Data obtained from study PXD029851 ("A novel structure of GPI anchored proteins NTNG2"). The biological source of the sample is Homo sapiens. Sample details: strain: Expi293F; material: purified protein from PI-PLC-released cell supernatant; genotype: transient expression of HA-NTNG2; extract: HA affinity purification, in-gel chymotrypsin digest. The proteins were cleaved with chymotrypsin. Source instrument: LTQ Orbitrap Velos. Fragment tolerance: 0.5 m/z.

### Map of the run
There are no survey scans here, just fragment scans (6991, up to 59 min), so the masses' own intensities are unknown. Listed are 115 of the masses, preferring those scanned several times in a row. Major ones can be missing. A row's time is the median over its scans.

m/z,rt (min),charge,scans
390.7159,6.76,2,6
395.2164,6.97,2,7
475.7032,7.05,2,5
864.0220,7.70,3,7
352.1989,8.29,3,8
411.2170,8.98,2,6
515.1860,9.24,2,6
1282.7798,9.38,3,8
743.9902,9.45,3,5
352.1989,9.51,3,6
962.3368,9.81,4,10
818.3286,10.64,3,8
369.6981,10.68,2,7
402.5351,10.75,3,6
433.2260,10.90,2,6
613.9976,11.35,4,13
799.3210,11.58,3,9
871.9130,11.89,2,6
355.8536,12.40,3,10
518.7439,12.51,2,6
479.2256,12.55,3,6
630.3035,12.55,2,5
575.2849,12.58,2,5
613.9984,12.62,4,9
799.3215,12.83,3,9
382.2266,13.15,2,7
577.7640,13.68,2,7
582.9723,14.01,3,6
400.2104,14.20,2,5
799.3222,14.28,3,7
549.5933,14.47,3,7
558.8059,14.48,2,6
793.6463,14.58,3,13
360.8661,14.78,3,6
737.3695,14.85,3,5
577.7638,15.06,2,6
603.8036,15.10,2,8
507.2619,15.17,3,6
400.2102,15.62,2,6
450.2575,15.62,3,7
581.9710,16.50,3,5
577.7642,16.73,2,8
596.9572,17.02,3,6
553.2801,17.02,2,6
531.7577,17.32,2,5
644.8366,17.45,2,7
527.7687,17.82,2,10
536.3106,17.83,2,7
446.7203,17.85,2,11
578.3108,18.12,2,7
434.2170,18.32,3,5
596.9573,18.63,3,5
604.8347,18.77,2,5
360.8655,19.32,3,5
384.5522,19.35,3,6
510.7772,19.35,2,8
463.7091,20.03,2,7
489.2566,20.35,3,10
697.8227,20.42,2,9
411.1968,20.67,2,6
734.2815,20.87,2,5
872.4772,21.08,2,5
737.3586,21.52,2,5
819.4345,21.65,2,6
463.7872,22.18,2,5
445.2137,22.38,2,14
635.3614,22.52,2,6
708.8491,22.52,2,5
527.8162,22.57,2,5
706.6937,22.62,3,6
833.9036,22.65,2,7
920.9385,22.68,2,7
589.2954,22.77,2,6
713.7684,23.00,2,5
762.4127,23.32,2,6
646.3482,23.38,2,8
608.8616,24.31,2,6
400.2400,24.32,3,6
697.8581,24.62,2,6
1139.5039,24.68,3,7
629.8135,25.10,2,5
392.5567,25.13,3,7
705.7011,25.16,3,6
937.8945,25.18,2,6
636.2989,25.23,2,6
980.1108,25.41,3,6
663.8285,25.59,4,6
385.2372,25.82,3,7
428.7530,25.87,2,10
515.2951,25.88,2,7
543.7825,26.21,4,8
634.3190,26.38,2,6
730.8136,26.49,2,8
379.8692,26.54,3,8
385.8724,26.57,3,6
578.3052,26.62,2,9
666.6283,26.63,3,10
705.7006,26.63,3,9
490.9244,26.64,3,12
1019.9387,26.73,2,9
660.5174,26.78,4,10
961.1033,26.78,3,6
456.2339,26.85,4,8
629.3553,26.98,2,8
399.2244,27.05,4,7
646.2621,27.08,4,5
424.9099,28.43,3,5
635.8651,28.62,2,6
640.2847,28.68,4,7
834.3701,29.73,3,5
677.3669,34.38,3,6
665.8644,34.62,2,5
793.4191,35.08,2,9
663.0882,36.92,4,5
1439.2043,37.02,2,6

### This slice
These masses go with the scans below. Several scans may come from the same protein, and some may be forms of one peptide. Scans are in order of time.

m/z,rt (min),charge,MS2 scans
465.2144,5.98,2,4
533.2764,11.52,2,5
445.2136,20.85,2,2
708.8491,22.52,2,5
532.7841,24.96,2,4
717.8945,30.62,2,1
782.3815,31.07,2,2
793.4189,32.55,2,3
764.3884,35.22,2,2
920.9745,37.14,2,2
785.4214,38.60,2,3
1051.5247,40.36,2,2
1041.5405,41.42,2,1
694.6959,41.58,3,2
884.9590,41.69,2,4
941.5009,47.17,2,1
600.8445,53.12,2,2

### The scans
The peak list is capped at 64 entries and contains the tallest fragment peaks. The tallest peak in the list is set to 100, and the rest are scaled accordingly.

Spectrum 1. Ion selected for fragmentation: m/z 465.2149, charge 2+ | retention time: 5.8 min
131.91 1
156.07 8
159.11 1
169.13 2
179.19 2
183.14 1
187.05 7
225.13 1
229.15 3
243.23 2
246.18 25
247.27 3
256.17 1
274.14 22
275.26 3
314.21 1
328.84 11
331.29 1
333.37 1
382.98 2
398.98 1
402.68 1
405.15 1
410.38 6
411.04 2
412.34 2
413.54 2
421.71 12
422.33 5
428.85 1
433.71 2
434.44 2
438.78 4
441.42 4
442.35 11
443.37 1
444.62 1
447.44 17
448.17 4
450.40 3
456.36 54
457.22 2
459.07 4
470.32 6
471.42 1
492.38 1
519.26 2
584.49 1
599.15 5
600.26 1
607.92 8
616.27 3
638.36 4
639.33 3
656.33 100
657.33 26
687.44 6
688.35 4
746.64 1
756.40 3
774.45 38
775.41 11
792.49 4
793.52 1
Plausible peptides:
* SWGERASH (0.99)
From: Galectin-3-binding protein (LGALS3BP, Q08380)
Assignments: 156.07 (y1), 246.18 (a2), 274.14 (b2), 328.84 (y6 2+), 421.71 (y7 2+), 442.35 (b4-H2O), 443.37 (b4-H2O isotope), 456.36 (prec-H2O 2+), 470.32 (y4), 471.42 (y4 isotope), 616.27 (b5), 638.36 (y6-H2O), 656.33 (y6), 657.33 (y6 isotope), 687.44 (b6), 688.35 (b6 isotope), 756.40 (b7-H2O), 774.45 (b7), 775.41 (b7 isotope)

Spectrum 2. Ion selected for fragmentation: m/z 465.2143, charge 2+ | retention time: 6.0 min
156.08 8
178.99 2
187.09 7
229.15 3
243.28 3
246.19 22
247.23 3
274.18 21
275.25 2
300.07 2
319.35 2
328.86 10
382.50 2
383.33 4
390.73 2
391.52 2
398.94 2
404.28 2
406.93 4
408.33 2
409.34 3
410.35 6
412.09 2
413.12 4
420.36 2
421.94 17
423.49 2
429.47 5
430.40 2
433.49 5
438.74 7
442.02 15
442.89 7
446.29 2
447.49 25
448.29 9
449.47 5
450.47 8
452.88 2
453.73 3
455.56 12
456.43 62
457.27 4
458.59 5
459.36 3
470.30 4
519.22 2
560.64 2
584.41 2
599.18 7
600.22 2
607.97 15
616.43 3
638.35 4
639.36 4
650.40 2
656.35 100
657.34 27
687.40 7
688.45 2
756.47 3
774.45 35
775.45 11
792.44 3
Same precursor as scan 1 and at about the same time. Recurring here: scan 1's b5, b6, b7, y1, y4, y6, y6 2+ and y7 2+.
Plausible peptides:
* SWGERASH (0.99)
From: Galectin-3-binding protein (LGALS3BP, Q08380)
Assignments: 156.08 (y1), 243.28 (y2), 246.19 (a2), 274.18 (b2), 328.86 (y6 2+), 421.94 (y7 2+), 456.43 (prec-H2O 2+), 470.30 (y4), 616.43 (b5), 638.35 (y6-H2O), 656.35 (y6), 657.34 (y6 isotope), 687.40 (b6), 688.45 (b6 isotope), 756.47 (b7-H2O), 774.45 (b7), 775.45 (b7 isotope)

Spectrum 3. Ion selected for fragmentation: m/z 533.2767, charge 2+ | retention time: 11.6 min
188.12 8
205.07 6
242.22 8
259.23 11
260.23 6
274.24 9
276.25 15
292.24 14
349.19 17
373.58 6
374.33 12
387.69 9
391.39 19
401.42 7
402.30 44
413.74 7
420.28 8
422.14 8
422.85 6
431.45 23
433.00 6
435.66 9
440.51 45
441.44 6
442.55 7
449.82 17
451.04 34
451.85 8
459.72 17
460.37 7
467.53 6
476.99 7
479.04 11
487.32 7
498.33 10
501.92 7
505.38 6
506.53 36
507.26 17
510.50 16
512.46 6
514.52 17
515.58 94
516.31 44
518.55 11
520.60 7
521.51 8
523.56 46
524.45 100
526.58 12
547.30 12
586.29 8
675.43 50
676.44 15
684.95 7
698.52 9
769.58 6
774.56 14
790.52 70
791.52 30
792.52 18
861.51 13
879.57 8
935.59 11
Plausible peptides:
* FQDKRVSW (0.99)
From: Galectin-3-binding protein (LGALS3BP, Q08380)
Assignments: 205.07 (y1), 259.23 (b2-NH3), 274.24 (y2-H2O or y4 2+), 276.25 (b2), 292.24 (y2), 374.33 (b3-NH3), 391.39 (y3 or b3), 431.45 (b7 2+), 451.04 (y7-H2O 2+), 524.45 (prec-H2O 2+), 547.30 (y4), 675.43 (y5 or b5), 774.56 (b6), 790.52 (y6), 791.52 (y6 isotope), 861.51 (b7)

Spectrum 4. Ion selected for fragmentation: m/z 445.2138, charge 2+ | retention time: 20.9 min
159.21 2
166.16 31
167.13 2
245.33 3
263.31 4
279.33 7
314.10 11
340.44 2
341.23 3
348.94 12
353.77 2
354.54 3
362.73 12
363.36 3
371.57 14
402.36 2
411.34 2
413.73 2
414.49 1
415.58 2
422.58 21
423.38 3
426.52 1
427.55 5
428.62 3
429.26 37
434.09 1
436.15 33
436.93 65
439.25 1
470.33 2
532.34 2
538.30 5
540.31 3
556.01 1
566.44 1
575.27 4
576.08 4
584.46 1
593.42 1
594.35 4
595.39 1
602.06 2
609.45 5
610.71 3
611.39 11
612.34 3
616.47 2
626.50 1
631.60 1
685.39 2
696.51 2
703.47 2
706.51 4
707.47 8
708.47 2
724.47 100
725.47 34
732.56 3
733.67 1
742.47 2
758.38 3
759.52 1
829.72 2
Plausible peptides:
* WSHEALF (0.95)
From: Galectin-3-binding protein (LGALS3BP, Q08380)
Assignments: 166.16 (y1), 279.33 (y2), 362.73 (b6 2+), 411.34 (b3), 436.15 (prec-H2O 2+), 540.31 (b4), 611.39 (b5), 612.34 (b5 isotope), 703.47 (y6), 706.51 (b6-H2O), 707.47 (b6-NH3), 708.47 (b6-NH3 isotope), 724.47 (b6), 725.47 (b6 isotope)

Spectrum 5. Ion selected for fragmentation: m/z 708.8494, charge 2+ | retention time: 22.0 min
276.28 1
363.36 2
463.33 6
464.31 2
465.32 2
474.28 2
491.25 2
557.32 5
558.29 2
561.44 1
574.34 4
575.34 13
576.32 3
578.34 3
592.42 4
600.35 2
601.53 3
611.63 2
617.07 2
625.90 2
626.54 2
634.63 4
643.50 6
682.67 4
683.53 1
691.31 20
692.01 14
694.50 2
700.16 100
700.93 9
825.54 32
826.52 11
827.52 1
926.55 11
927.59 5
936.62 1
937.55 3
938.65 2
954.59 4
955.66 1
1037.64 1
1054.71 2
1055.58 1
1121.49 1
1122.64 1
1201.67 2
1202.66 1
Plausible peptides:
* QSFQTPQHPSFL (0.99)
From: Galectin-3-binding protein (LGALS3BP, Q08380)
Assignments: 363.36 (b3), 474.28 (b4-NH3), 574.34 (b5-H2O), 575.34 (b5-NH3), 576.32 (b5-NH3 isotope), 592.42 (b5), 600.35 (y5), 601.53 (y10 2+), 643.50 (b11 2+), 700.16 (prec-H2O 2+), 825.54 (y7), 826.52 (y7 isotope), 926.55 (y8), 927.59 (y8 isotope), 937.55 (b8-NH3), 938.65 (b8-NH3 isotope), 954.59 (b8), 955.66 (b8 isotope), 1201.67 (y10), 1202.66 (y10 isotope)

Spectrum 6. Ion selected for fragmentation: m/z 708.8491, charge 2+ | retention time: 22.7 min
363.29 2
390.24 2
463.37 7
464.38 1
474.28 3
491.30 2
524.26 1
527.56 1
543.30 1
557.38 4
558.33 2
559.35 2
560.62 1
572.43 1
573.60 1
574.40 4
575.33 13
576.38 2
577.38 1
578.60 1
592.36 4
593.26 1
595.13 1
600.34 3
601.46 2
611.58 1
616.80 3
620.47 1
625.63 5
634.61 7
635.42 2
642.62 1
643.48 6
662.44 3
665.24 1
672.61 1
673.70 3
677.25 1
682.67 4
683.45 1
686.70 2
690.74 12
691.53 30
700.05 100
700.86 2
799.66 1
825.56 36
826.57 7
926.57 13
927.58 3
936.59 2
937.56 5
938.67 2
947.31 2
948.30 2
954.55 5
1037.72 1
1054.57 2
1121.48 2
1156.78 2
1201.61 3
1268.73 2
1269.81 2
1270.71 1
The same precursor as scan 5. The peaks in common include scan 5's b5, b8, y5, y7, y8 and y10.
Plausible peptides:
* QSFQTPQHPSFL (0.99)
From: Galectin-3-binding protein (LGALS3BP, Q08380)
Assignments: 474.28 (b4-NH3), 491.30 (b4), 574.40 (b5-H2O), 575.33 (b5-NH3), 576.38 (b5-NH3 isotope), 592.36 (b5), 593.26 (b5 isotope), 600.34 (y5), 700.05 (prec-H2O 2+), 825.56 (y7), 826.57 (y7 isotope), 926.57 (y8), 927.58 (y8 isotope), 937.56 (b8-NH3), 938.67 (b8-NH3 isotope), 954.55 (b8), 1054.57 (y9), 1201.61 (y10)

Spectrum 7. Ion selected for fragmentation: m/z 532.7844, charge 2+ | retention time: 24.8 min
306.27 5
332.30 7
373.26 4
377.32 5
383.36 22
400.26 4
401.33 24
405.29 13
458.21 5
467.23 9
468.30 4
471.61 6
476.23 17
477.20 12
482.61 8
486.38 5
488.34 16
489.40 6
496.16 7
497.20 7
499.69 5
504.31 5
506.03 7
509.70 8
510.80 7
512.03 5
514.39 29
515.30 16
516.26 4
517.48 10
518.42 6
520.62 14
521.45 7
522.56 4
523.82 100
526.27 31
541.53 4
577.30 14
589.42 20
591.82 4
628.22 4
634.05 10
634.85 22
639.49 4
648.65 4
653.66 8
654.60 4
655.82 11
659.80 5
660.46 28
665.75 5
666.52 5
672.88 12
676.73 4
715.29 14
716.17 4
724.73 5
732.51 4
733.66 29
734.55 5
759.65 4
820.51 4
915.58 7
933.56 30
Plausible peptides:
* AYAVATGDALL (0.99)
From: Galectin-3-binding protein (LGALS3BP, Q08380)
Assignments: 306.27 (b3), 377.32 (a4), 405.29 (b4), 458.21 (b5-H2O), 476.23 (b5), 488.34 (y5), 489.40 (y5 isotope), 523.82 (prec-H2O 2+), 577.30 (b6), 589.42 (y6), 660.46 (y7), 820.51 (b9), 915.58 (b10-H2O), 933.56 (b10)

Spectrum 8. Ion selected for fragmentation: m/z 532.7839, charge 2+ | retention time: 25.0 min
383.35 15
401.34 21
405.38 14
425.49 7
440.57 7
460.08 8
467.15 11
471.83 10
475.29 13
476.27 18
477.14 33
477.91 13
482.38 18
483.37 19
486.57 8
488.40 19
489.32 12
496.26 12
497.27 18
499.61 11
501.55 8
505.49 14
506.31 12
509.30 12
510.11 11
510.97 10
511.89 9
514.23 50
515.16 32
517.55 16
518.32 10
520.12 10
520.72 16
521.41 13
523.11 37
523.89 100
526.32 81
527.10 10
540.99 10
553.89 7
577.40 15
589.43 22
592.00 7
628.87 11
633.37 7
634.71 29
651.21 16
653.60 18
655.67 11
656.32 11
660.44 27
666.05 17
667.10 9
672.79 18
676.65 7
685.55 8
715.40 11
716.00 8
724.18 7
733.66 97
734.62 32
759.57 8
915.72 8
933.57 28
The same precursor as scan 7 and at about the same time. Shared peaks include that scan's b4, b5, b6, b10, y5, y6 and y7.
Plausible peptides:
* AYAVATGDALL (0.99)
From: Galectin-3-binding protein (LGALS3BP, Q08380)
Assignments: 405.38 (b4), 476.27 (b5), 488.40 (y5), 523.89 (prec-H2O 2+), 577.40 (b6), 589.43 (y6), 660.44 (y7), 759.57 (y8), 933.57 (b10)

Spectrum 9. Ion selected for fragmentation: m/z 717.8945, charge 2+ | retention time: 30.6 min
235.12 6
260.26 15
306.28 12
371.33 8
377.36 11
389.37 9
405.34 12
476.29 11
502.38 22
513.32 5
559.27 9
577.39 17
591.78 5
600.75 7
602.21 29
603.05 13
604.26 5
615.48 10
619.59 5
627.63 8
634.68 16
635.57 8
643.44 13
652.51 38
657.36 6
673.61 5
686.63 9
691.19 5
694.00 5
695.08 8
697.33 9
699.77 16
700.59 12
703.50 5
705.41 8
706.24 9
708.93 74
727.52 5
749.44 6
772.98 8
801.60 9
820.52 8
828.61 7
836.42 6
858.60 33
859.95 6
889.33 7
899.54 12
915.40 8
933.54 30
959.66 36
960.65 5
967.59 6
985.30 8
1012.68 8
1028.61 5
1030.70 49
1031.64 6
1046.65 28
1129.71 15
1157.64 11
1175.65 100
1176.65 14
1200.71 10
Relative to scan 7, the neutral mass is about 370.22 Da heavier. The peaks in common include that scan's b3, b4, b5, b6, b9 and b10. Moved by the same mass: scan 7's y5 to 858.60 (y8 here), y6 to 959.66 (y9 here), y7 to 1030.70 (y10 here).
Plausible peptides:
* AYAVATGDALLEKL (0.99)
From: Galectin-3-binding protein (LGALS3BP, Q08380)
Assignments: 235.12 (b2), 260.26 (y2), 306.28 (b3), 371.33 (y3-H2O), 377.36 (a4), 389.37 (y3), 405.34 (b4), 476.29 (b5), 502.38 (y4), 577.39 (b6), 615.48 (y5), 652.51 (b13 2+), 686.63 (y6), 708.93 (prec-H2O 2+), 749.44 (b8), 801.60 (y7), 820.52 (b9), 858.60 (y8), 933.54 (b10), 959.66 (y9), 960.65 (y9 isotope), 1012.68 (y10-H2O), 1028.61 (b11-H2O), 1030.70 (y10), 1031.64 (y10 isotope), 1046.65 (b11), 1129.71 (y11), 1157.64 (b12-H2O), 1175.65 (b12), 1176.65 (b12 isotope), 1200.71 (y12)

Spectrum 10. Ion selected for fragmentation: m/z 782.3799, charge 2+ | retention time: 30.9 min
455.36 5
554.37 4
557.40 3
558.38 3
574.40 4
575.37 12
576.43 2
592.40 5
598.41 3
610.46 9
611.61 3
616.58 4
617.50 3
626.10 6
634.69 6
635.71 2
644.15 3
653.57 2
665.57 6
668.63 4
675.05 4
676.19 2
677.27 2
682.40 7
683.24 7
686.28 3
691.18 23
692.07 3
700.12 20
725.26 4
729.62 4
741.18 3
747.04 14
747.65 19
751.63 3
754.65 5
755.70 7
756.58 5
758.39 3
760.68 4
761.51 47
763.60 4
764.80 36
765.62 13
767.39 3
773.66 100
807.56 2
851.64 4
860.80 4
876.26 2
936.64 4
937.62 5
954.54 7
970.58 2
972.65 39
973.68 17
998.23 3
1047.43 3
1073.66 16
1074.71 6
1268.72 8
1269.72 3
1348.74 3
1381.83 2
Compared with scan 5, this peptide measures about 147.06 Da heavier. The peaks in common include scan 5's b8. Moved by the same mass: scan 5's y5 to 747.65 (y6 here), y7 to 972.65 (y8 here), y8 to 1073.66 (y9 here), y10 to 1348.74 (y11 here).
Plausible peptides:
* QSFQTPQHPSFLF (0.99)
From: Galectin-3-binding protein (LGALS3BP, Q08380)
Assignments: 574.40 (b5-H2O), 575.37 (b5-NH3), 576.43 (b5-NH3 isotope), 610.46 (y5), 611.61 (y5 isotope), 691.18 (b12-H2O 2+), 700.12 (b12 2+), 747.65 (y6), 773.66 (prec-H2O 2+), 936.64 (b8-H2O), 937.62 (b8-NH3), 954.54 (b8), 972.65 (y8), 973.68 (y8 isotope), 1073.66 (y9), 1074.71 (y9 isotope), 1268.72 (b11-NH3), 1269.72 (b11-NH3 isotope), 1348.74 (y11), 1381.83 (b12-NH3)

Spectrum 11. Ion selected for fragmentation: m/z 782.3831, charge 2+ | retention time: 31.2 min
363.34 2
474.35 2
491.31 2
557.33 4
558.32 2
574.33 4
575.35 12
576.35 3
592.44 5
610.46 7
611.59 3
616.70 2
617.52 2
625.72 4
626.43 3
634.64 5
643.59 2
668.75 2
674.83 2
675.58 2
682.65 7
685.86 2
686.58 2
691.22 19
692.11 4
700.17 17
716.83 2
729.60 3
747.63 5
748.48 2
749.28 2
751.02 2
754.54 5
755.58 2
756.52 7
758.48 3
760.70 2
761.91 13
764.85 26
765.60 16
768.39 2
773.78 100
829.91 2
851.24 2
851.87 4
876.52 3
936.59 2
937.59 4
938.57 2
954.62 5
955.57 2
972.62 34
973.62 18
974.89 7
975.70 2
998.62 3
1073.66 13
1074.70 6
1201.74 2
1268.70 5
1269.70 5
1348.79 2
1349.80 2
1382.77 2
The same precursor as scan 10 and at about the same time. Recurring here: that scan's b12 2+, y5, y6, y8, y9 and y11.
Plausible peptides:
* QSFQTPQHPSFLF (0.99)
From: Galectin-3-binding protein (LGALS3BP, Q08380)
Assignments: 363.34 (b3), 474.35 (b4-NH3), 491.31 (b4), 574.33 (b5-H2O), 575.35 (b5-NH3), 576.35 (b5-NH3 isotope), 610.46 (y5), 611.59 (y5 isotope), 700.17 (b12 2+), 729.60 (y6-H2O), 747.63 (y6), 748.48 (y6 isotope), 773.78 (prec-H2O 2+), 936.59 (b8-H2O), 937.59 (b8-NH3), 938.57 (b8-NH3 isotope), 972.62 (y8), 973.62 (y8 isotope), 1073.66 (y9), 1074.70 (y9 isotope), 1201.74 (y10), 1268.70 (b11-NH3), 1269.70 (b11-NH3 isotope), 1348.79 (y11), 1349.80 (y11 isotope)

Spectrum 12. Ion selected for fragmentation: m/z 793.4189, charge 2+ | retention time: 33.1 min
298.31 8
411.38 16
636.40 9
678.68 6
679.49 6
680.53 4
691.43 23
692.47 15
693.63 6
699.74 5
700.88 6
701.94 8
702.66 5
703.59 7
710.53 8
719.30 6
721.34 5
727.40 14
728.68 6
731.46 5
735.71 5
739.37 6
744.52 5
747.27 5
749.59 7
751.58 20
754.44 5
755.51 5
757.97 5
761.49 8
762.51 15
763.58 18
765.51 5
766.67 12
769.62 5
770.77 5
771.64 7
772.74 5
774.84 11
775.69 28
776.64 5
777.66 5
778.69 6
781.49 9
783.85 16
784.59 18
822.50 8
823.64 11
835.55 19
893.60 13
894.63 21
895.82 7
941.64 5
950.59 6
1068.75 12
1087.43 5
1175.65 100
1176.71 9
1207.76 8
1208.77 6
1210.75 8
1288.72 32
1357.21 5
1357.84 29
Plausible peptides:
* AILLPQDPSFQM[Oxidation]PL (0.90)
From: Galectin-3-binding protein (LGALS3BP, Q08380)
Assignments: 298.31 (b3), 411.38 (b4), 636.40 (b6), 721.34 (y6-NH3), 751.58 (b7), 784.59 (prec-H2O 2+), 835.55 (y7), 950.59 (y8), 1175.65 (y10), 1176.71 (y10 isotope), 1210.75 (b11), 1288.72 (y11), 1357.84 (b12)

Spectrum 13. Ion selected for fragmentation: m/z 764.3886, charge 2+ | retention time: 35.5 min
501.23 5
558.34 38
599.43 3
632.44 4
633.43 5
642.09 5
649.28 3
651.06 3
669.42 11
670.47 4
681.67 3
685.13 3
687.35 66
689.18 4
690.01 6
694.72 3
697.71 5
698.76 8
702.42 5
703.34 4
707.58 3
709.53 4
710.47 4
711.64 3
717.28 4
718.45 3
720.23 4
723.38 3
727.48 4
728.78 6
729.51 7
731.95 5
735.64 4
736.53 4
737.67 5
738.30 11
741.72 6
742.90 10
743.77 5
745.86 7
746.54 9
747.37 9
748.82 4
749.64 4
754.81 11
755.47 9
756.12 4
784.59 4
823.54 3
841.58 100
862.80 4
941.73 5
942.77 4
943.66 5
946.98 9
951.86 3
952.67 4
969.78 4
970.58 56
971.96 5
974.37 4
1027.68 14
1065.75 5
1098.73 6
Plausible peptides:
* TQAEAWPSVPTDLL (0.90)
From: Galectin-3-binding protein (LGALS3BP, Q08380)
Assignments: 558.34 (y5), 669.42 (b6-H2O), 687.35 (b6), 755.47 (prec-H2O 2+), 823.54 (y8-H2O), 841.58 (y8), 970.58 (b9), 1027.68 (y9), 1098.73 (y10)

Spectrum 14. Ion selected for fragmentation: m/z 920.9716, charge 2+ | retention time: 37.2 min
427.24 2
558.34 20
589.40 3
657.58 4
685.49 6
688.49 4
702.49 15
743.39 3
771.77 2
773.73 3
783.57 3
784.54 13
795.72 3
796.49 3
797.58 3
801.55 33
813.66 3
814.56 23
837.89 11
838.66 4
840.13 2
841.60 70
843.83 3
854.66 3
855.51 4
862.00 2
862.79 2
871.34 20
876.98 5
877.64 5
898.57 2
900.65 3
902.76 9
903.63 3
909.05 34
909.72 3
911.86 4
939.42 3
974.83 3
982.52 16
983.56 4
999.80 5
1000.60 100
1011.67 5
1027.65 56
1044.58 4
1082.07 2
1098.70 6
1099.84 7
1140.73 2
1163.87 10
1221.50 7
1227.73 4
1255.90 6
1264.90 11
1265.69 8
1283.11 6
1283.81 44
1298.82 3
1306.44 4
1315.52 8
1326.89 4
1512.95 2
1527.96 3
Against scan 13, this peptide measures about 313.17 Da heavier. Recurring here: that scan's y5, y8, y9 and y10. Shifted by that mass: scan 13's b6 to 1000.60 (b9 here), b9 to 1283.81 (b12 here).
Plausible peptides:
* EALTQAEAWPSVPTDLL (0.99)
From: Galectin-3-binding protein (LGALS3BP, Q08380)
Assignments: 558.34 (y5), 657.58 (y6), 743.39 (b7), 814.56 (b8), 841.60 (y8), 982.52 (b9-H2O), 1000.60 (b9), 1027.65 (y9), 1098.70 (y10), 1227.73 (y11), 1283.81 (b12), 1298.82 (y12), 1527.96 (y14)

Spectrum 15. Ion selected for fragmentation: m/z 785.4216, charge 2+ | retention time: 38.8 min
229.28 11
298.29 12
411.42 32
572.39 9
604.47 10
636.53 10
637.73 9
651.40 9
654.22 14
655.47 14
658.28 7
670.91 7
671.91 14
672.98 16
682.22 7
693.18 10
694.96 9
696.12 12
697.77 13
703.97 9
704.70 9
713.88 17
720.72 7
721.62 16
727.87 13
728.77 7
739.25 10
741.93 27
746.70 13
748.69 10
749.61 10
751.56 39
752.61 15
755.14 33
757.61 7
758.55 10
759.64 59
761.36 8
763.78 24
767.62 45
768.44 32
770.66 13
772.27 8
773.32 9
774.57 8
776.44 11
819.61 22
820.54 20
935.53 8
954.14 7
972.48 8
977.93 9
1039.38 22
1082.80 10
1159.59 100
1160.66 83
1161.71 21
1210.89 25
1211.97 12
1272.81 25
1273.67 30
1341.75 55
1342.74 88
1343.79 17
Against scan 12, this peptide measures about 15.99 Da lighter. Recurring here: scan 12's b3, b4, b6, b7 and b11. Moved by the same mass: that scan's b12 to 1341.75, y7 to 819.61, y10 to 1159.59, y11 to 1272.81.
Plausible peptides:
* AILLPQDPSFQMPL (0.99)
From: Galectin-3-binding protein (LGALS3BP, Q08380)
Assignments: 229.28 (y2), 298.29 (b3), 411.42 (b4), 636.53 (b6), 751.56 (b7), 752.61 (b7 isotope), 776.44 (prec-H2O 2+), 819.61 (y7), 935.53 (b9), 1082.80 (b10), 1159.59 (y10), 1160.66 (y10 isotope), 1210.89 (b11), 1211.97 (b11 isotope), 1272.81 (y11), 1341.75 (b12)

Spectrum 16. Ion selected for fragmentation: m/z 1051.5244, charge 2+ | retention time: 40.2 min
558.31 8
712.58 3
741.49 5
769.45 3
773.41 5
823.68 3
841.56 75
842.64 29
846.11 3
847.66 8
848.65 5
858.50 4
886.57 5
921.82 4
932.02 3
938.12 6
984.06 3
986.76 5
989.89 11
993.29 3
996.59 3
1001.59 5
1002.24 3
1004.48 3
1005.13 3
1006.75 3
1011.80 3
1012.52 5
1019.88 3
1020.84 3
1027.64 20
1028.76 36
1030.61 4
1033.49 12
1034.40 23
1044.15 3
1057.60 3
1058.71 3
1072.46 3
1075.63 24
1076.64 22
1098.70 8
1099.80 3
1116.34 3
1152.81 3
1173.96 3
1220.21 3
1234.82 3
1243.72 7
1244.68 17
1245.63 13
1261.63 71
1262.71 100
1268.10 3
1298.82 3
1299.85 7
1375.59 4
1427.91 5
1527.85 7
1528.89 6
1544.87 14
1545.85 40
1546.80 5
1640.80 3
Relative to scan 14, this peptide measures about 261.11 Da heavier. Shared peaks include that scan's y8, y9, y10 and y12. Shifted by that mass: scan 14's b7 to 1004.48 (b9 here), b8 to 1075.63 (b10 here), b9 to 1261.63 (b11 here), b12 to 1544.87 (b14 here).
Plausible peptides:
* NFEALTQAEAWPSVPTDLL (0.90)
From: Galectin-3-binding protein (LGALS3BP, Q08380)
Assignments: 558.31 (b5-NH3 or y5), 841.56 (y8), 842.64 (y8 isotope), 858.50 (b8-NH3), 1004.48 (b9), 1027.64 (y9), 1057.60 (b10-H2O), 1075.63 (b10), 1098.70 (y10), 1099.80 (y10 isotope), 1243.72 (b11-H2O), 1244.68 (b11-NH3), 1245.63 (b11-NH3 isotope), 1261.63 (b11), 1298.82 (y12), 1544.87 (b14)

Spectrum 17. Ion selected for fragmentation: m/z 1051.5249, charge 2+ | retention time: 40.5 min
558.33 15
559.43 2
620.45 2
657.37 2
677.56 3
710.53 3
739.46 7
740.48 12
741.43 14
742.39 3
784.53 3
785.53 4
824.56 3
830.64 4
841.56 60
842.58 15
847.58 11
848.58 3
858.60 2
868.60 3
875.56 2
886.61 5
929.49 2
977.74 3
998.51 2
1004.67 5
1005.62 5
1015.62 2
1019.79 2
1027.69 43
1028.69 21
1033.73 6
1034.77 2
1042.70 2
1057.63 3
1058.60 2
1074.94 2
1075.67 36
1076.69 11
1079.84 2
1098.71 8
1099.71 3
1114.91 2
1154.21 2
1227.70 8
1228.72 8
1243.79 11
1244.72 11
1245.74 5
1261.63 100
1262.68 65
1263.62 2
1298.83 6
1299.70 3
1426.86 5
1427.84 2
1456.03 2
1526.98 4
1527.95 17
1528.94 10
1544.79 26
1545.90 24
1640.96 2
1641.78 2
The same precursor as scan 16 and at about the same time. Shared peaks include that scan's b9, b10, b11, b14, y8, y9, y10 and y12.
Plausible peptides:
* NFEALTQAEAWPSVPTDLL (0.99)
From: Galectin-3-binding protein (LGALS3BP, Q08380)
Assignments: 558.33 (y5 or b5-NH3), 824.56 (y8-NH3), 841.56 (y8), 842.58 (y8 isotope), 847.58 (a8), 858.60 (b8-NH3), 875.56 (b8), 1004.67 (b9), 1027.69 (y9), 1028.69 (y9 isotope), 1042.70 (prec-H2O 2+), 1057.63 (b10-H2O), 1075.67 (b10), 1076.69 (b10 isotope), 1098.71 (y10), 1099.71 (y10 isotope), 1227.70 (y11), 1228.72 (y11 isotope), 1243.79 (b11-H2O), 1261.63 (b11), 1262.68 (b11 isotope), 1298.83 (y12), 1299.70 (y12 isotope), 1426.86 (y13), 1526.98 (b14-H2O), 1527.95 (y14), 1528.94 (y14 isotope), 1544.79 (b14), 1545.90 (b14 isotope), 1640.96 (y15)

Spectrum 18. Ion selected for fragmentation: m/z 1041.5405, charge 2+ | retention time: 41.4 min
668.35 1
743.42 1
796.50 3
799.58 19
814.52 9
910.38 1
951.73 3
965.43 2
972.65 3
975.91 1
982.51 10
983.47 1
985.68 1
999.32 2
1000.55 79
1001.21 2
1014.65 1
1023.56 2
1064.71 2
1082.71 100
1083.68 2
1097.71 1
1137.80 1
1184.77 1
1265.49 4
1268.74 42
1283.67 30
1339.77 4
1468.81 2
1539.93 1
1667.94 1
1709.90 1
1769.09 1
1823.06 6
Relative to scan 14, this peptide measures about 241.14 Da heavier. The peaks in common include that scan's b7, b8, b9 and b12. Shifted by that mass: scan 14's y5 to 799.58 (y7 here), y8 to 1082.71 (y10 here), y9 to 1268.74 (y11 here), y10 to 1339.77 (y12 here).
Plausible peptides:
* EALTQAEAWPSVPTDLLQL (0.99)
From: Galectin-3-binding protein (LGALS3BP, Q08380)
Assignments: 743.42 (b7), 796.50 (b8-H2O), 799.58 (y7), 814.52 (b8), 972.65 (a9), 982.51 (b9-H2O), 1000.55 (b9), 1064.71 (y10-H2O), 1082.71 (y10), 1083.68 (y10 isotope), 1268.74 (y11), 1283.67 (b12), 1339.77 (y12), 1709.90 (b16), 1823.06 (b17)

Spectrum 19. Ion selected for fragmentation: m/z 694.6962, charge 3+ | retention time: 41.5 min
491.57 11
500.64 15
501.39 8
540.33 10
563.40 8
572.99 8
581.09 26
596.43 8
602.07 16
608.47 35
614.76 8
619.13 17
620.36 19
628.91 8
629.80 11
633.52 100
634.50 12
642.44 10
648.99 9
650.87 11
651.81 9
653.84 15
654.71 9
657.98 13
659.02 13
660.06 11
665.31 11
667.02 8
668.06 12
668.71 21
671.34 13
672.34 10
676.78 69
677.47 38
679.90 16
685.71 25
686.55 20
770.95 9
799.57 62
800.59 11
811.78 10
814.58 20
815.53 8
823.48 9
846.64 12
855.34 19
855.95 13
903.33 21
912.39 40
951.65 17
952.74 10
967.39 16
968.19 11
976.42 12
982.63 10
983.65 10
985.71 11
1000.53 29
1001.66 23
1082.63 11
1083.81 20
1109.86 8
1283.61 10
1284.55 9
Same neutral mass as scan 18, at another charge and at about the same time. Shared peaks include that scan's b8, b9, b12, y7 and y10.
Plausible peptides:
* EALTQAEAWPSVPTDLLQL (0.90)
From: Galectin-3-binding protein (LGALS3BP, Q08380)
Assignments: 596.43 (b6-H2O), 633.52 (b12-H2O 2+), 642.44 (b12 2+), 799.57 (y7), 800.59 (y7 isotope), 814.58 (b8), 815.53 (b8 isotope), 912.39 (b17 2+), 976.42 (b18 2+), 985.71 (y9), 1000.53 (b9), 1082.63 (y10), 1283.61 (b12), 1284.55 (b12 isotope)

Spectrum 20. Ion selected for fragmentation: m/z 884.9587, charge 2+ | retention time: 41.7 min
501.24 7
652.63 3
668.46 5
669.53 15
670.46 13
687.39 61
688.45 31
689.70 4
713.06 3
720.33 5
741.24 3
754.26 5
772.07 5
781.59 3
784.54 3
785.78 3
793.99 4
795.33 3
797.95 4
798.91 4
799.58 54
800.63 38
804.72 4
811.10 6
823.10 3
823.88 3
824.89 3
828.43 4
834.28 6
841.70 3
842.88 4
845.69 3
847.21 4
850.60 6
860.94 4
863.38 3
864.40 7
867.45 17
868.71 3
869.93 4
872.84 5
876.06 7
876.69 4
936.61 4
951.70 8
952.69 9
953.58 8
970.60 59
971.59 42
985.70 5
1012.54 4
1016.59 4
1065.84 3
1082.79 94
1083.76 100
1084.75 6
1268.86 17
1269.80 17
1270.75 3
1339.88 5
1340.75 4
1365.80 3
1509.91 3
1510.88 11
Against scan 13, the neutral mass is about 241.14 Da heavier. Recurring here: scan 13's b6 and b9. Shifted by that mass: that scan's y5 to 799.58 (y7 here), y8 to 1082.79 (y10 here), y9 to 1268.86 (y11 here), y10 to 1339.88 (y12 here).
Plausible peptides:
* TQAEAWPSVPTDLLQL (0.90)
From: Galectin-3-binding protein (LGALS3BP, Q08380)
Assignments: 501.24 (b5), 669.53 (b6-H2O), 687.39 (b6), 688.45 (b6 isotope), 781.59 (y7-H2O), 784.54 (b7), 799.58 (y7), 876.06 (prec-H2O 2+), 952.69 (b9-H2O), 970.60 (b9), 971.59 (b9 isotope), 985.70 (y9), 1082.79 (y10), 1268.86 (y11), 1269.80 (y11 isotope), 1339.88 (y12), 1340.75 (y12 isotope), 1509.91 (b14)

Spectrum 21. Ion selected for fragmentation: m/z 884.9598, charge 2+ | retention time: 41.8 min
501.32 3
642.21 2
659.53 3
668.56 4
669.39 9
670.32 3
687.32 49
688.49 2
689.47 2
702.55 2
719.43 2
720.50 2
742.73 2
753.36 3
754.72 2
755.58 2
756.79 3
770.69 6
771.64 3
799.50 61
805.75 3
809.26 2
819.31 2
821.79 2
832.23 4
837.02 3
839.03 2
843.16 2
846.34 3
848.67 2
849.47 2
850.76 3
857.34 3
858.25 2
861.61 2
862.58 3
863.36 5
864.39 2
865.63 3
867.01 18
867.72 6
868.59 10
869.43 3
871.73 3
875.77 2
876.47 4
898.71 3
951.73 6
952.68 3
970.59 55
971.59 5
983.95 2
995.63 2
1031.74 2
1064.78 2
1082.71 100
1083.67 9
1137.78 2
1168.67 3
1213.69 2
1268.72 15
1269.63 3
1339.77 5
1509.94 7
Same precursor as scan 20 and at about the same time. Shared peaks include scan 20's b5, b6, b9, b14, y7, y10, y11 and y12.
Plausible peptides:
* TQAEAWPSVPTDLLQL (0.99)
From: Galectin-3-binding protein (LGALS3BP, Q08380)
Assignments: 501.32 (b5), 669.39 (b6-H2O), 687.32 (b6), 688.49 (b6 isotope), 702.55 (y6), 799.50 (y7), 898.71 (y8), 970.59 (b9), 971.59 (b9 isotope), 1064.78 (y10-H2O), 1082.71 (y10), 1083.67 (y10 isotope), 1168.67 (b11), 1268.72 (y11), 1269.63 (y11 isotope), 1339.77 (y12), 1509.94 (b14)

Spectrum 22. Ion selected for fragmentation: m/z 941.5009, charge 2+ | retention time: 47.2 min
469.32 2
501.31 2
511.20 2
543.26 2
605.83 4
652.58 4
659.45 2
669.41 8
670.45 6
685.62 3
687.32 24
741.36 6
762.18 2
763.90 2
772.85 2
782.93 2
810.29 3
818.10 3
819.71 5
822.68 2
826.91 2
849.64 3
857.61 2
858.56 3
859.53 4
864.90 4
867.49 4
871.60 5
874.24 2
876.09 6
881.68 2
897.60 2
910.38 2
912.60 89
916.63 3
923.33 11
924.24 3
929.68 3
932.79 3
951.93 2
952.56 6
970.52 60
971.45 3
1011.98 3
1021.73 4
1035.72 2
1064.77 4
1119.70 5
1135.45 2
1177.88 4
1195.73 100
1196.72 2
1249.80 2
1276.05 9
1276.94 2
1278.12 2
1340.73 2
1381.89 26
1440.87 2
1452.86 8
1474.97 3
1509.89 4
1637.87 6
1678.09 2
Against scan 21, this peptide measures about 113.08 Da heavier. Shared peaks include scan 21's b5, b6, b9 and b14. Moved by the same mass: that scan's y7 to 912.60 (y8 here), y10 to 1195.73 (y11 here), y11 to 1381.89 (y12 here), y12 to 1452.86 (y13 here).
Plausible peptides:
* TQAEAWPSVPTDLLQLL (0.90)
From: Galectin-3-binding protein (LGALS3BP, Q08380)
Assignments: 501.31 (b5), 669.41 (b6-H2O), 687.32 (b6), 912.60 (y8), 952.56 (b9-H2O), 970.52 (b9), 971.45 (b9 isotope), 1177.88 (y11-H2O), 1195.73 (y11), 1196.72 (y11 isotope), 1381.89 (y12), 1452.86 (y13), 1509.89 (b14), 1637.87 (b15)

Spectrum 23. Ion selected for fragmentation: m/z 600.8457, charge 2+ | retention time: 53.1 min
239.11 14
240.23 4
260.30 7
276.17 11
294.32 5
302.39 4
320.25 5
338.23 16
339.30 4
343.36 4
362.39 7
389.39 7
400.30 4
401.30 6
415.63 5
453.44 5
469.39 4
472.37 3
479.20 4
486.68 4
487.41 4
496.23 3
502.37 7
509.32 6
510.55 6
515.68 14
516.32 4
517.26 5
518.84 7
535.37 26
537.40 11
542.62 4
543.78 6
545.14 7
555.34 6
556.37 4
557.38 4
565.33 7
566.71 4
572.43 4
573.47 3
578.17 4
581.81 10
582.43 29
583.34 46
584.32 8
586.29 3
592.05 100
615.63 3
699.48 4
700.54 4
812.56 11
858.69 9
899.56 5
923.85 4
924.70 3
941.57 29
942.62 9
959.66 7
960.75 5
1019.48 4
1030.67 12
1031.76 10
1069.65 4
Relative to scan 9, this peptide measures about 234.10 Da lighter. Shared peaks include scan 9's y2, y3, y4, y5, y8, y9 and y10. Shifted by that mass: scan 9's b6 to 343.36 (b4 here), b9 to 586.29 (b7 here), b10 to 699.48 (b8 here), b11 to 812.56 (b9 here), b12 to 941.57 (b10 here).
Plausible peptides:
* AVATGDALLEKL (0.99)
From: Galectin-3-binding protein (LGALS3BP, Q08380)
Assignments: 260.30 (y2), 343.36 (b4), 389.39 (y3), 400.30 (b5), 401.30 (y7 2+), 502.37 (y4), 535.37 (b11 2+), 586.29 (b7), 592.05 (prec-H2O 2+), 615.63 (y5), 699.48 (b8), 812.56 (b9), 858.69 (y8), 941.57 (b10), 959.66 (y9), 960.75 (y9 isotope), 1030.67 (y10), 1069.65 (b11)

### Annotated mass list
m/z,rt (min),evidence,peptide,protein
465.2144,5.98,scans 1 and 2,SWGERASH,LGALS3BP
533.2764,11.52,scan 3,FQDKRVSW,LGALS3BP
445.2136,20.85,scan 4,WSHEALF,LGALS3BP
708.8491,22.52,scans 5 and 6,QSFQTPQHPSFL,LGALS3BP
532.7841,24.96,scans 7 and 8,AYAVATGDALL,LGALS3BP
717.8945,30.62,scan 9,AYAVATGDALLEKL,LGALS3BP
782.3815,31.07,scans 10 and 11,QSFQTPQHPSFLF,LGALS3BP
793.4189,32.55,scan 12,AILLPQDPSFQM[Oxidation]PL,LGALS3BP
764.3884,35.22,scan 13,TQAEAWPSVPTDLL,LGALS3BP
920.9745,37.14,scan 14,EALTQAEAWPSVPTDLL,LGALS3BP
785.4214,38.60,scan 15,AILLPQDPSFQMPL,LGALS3BP
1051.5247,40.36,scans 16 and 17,NFEALTQAEAWPSVPTDLL,LGALS3BP
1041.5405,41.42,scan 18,EALTQAEAWPSVPTDLLQL,LGALS3BP
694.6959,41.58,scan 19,EALTQAEAWPSVPTDLLQL,LGALS3BP
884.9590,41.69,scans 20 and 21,TQAEAWPSVPTDLLQL,LGALS3BP
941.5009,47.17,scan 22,TQAEAWPSVPTDLLQLL,LGALS3BP
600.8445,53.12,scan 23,AVATGDALLEKL,LGALS3BP

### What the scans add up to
- Scans 1, 2, 3, 4, 5, 6, 7, 8, 9, 10, 11, 12, 13, 14, 15, 16, 17, 18, 19, 20, 21, 22 and 23: 15 peptides of Galectin-3-binding protein (LGALS3BP, Q08380). These scans cover residues 248-261, 265-278, 286-307, 329-336, 367-373 and 459-478 of its 585 residues.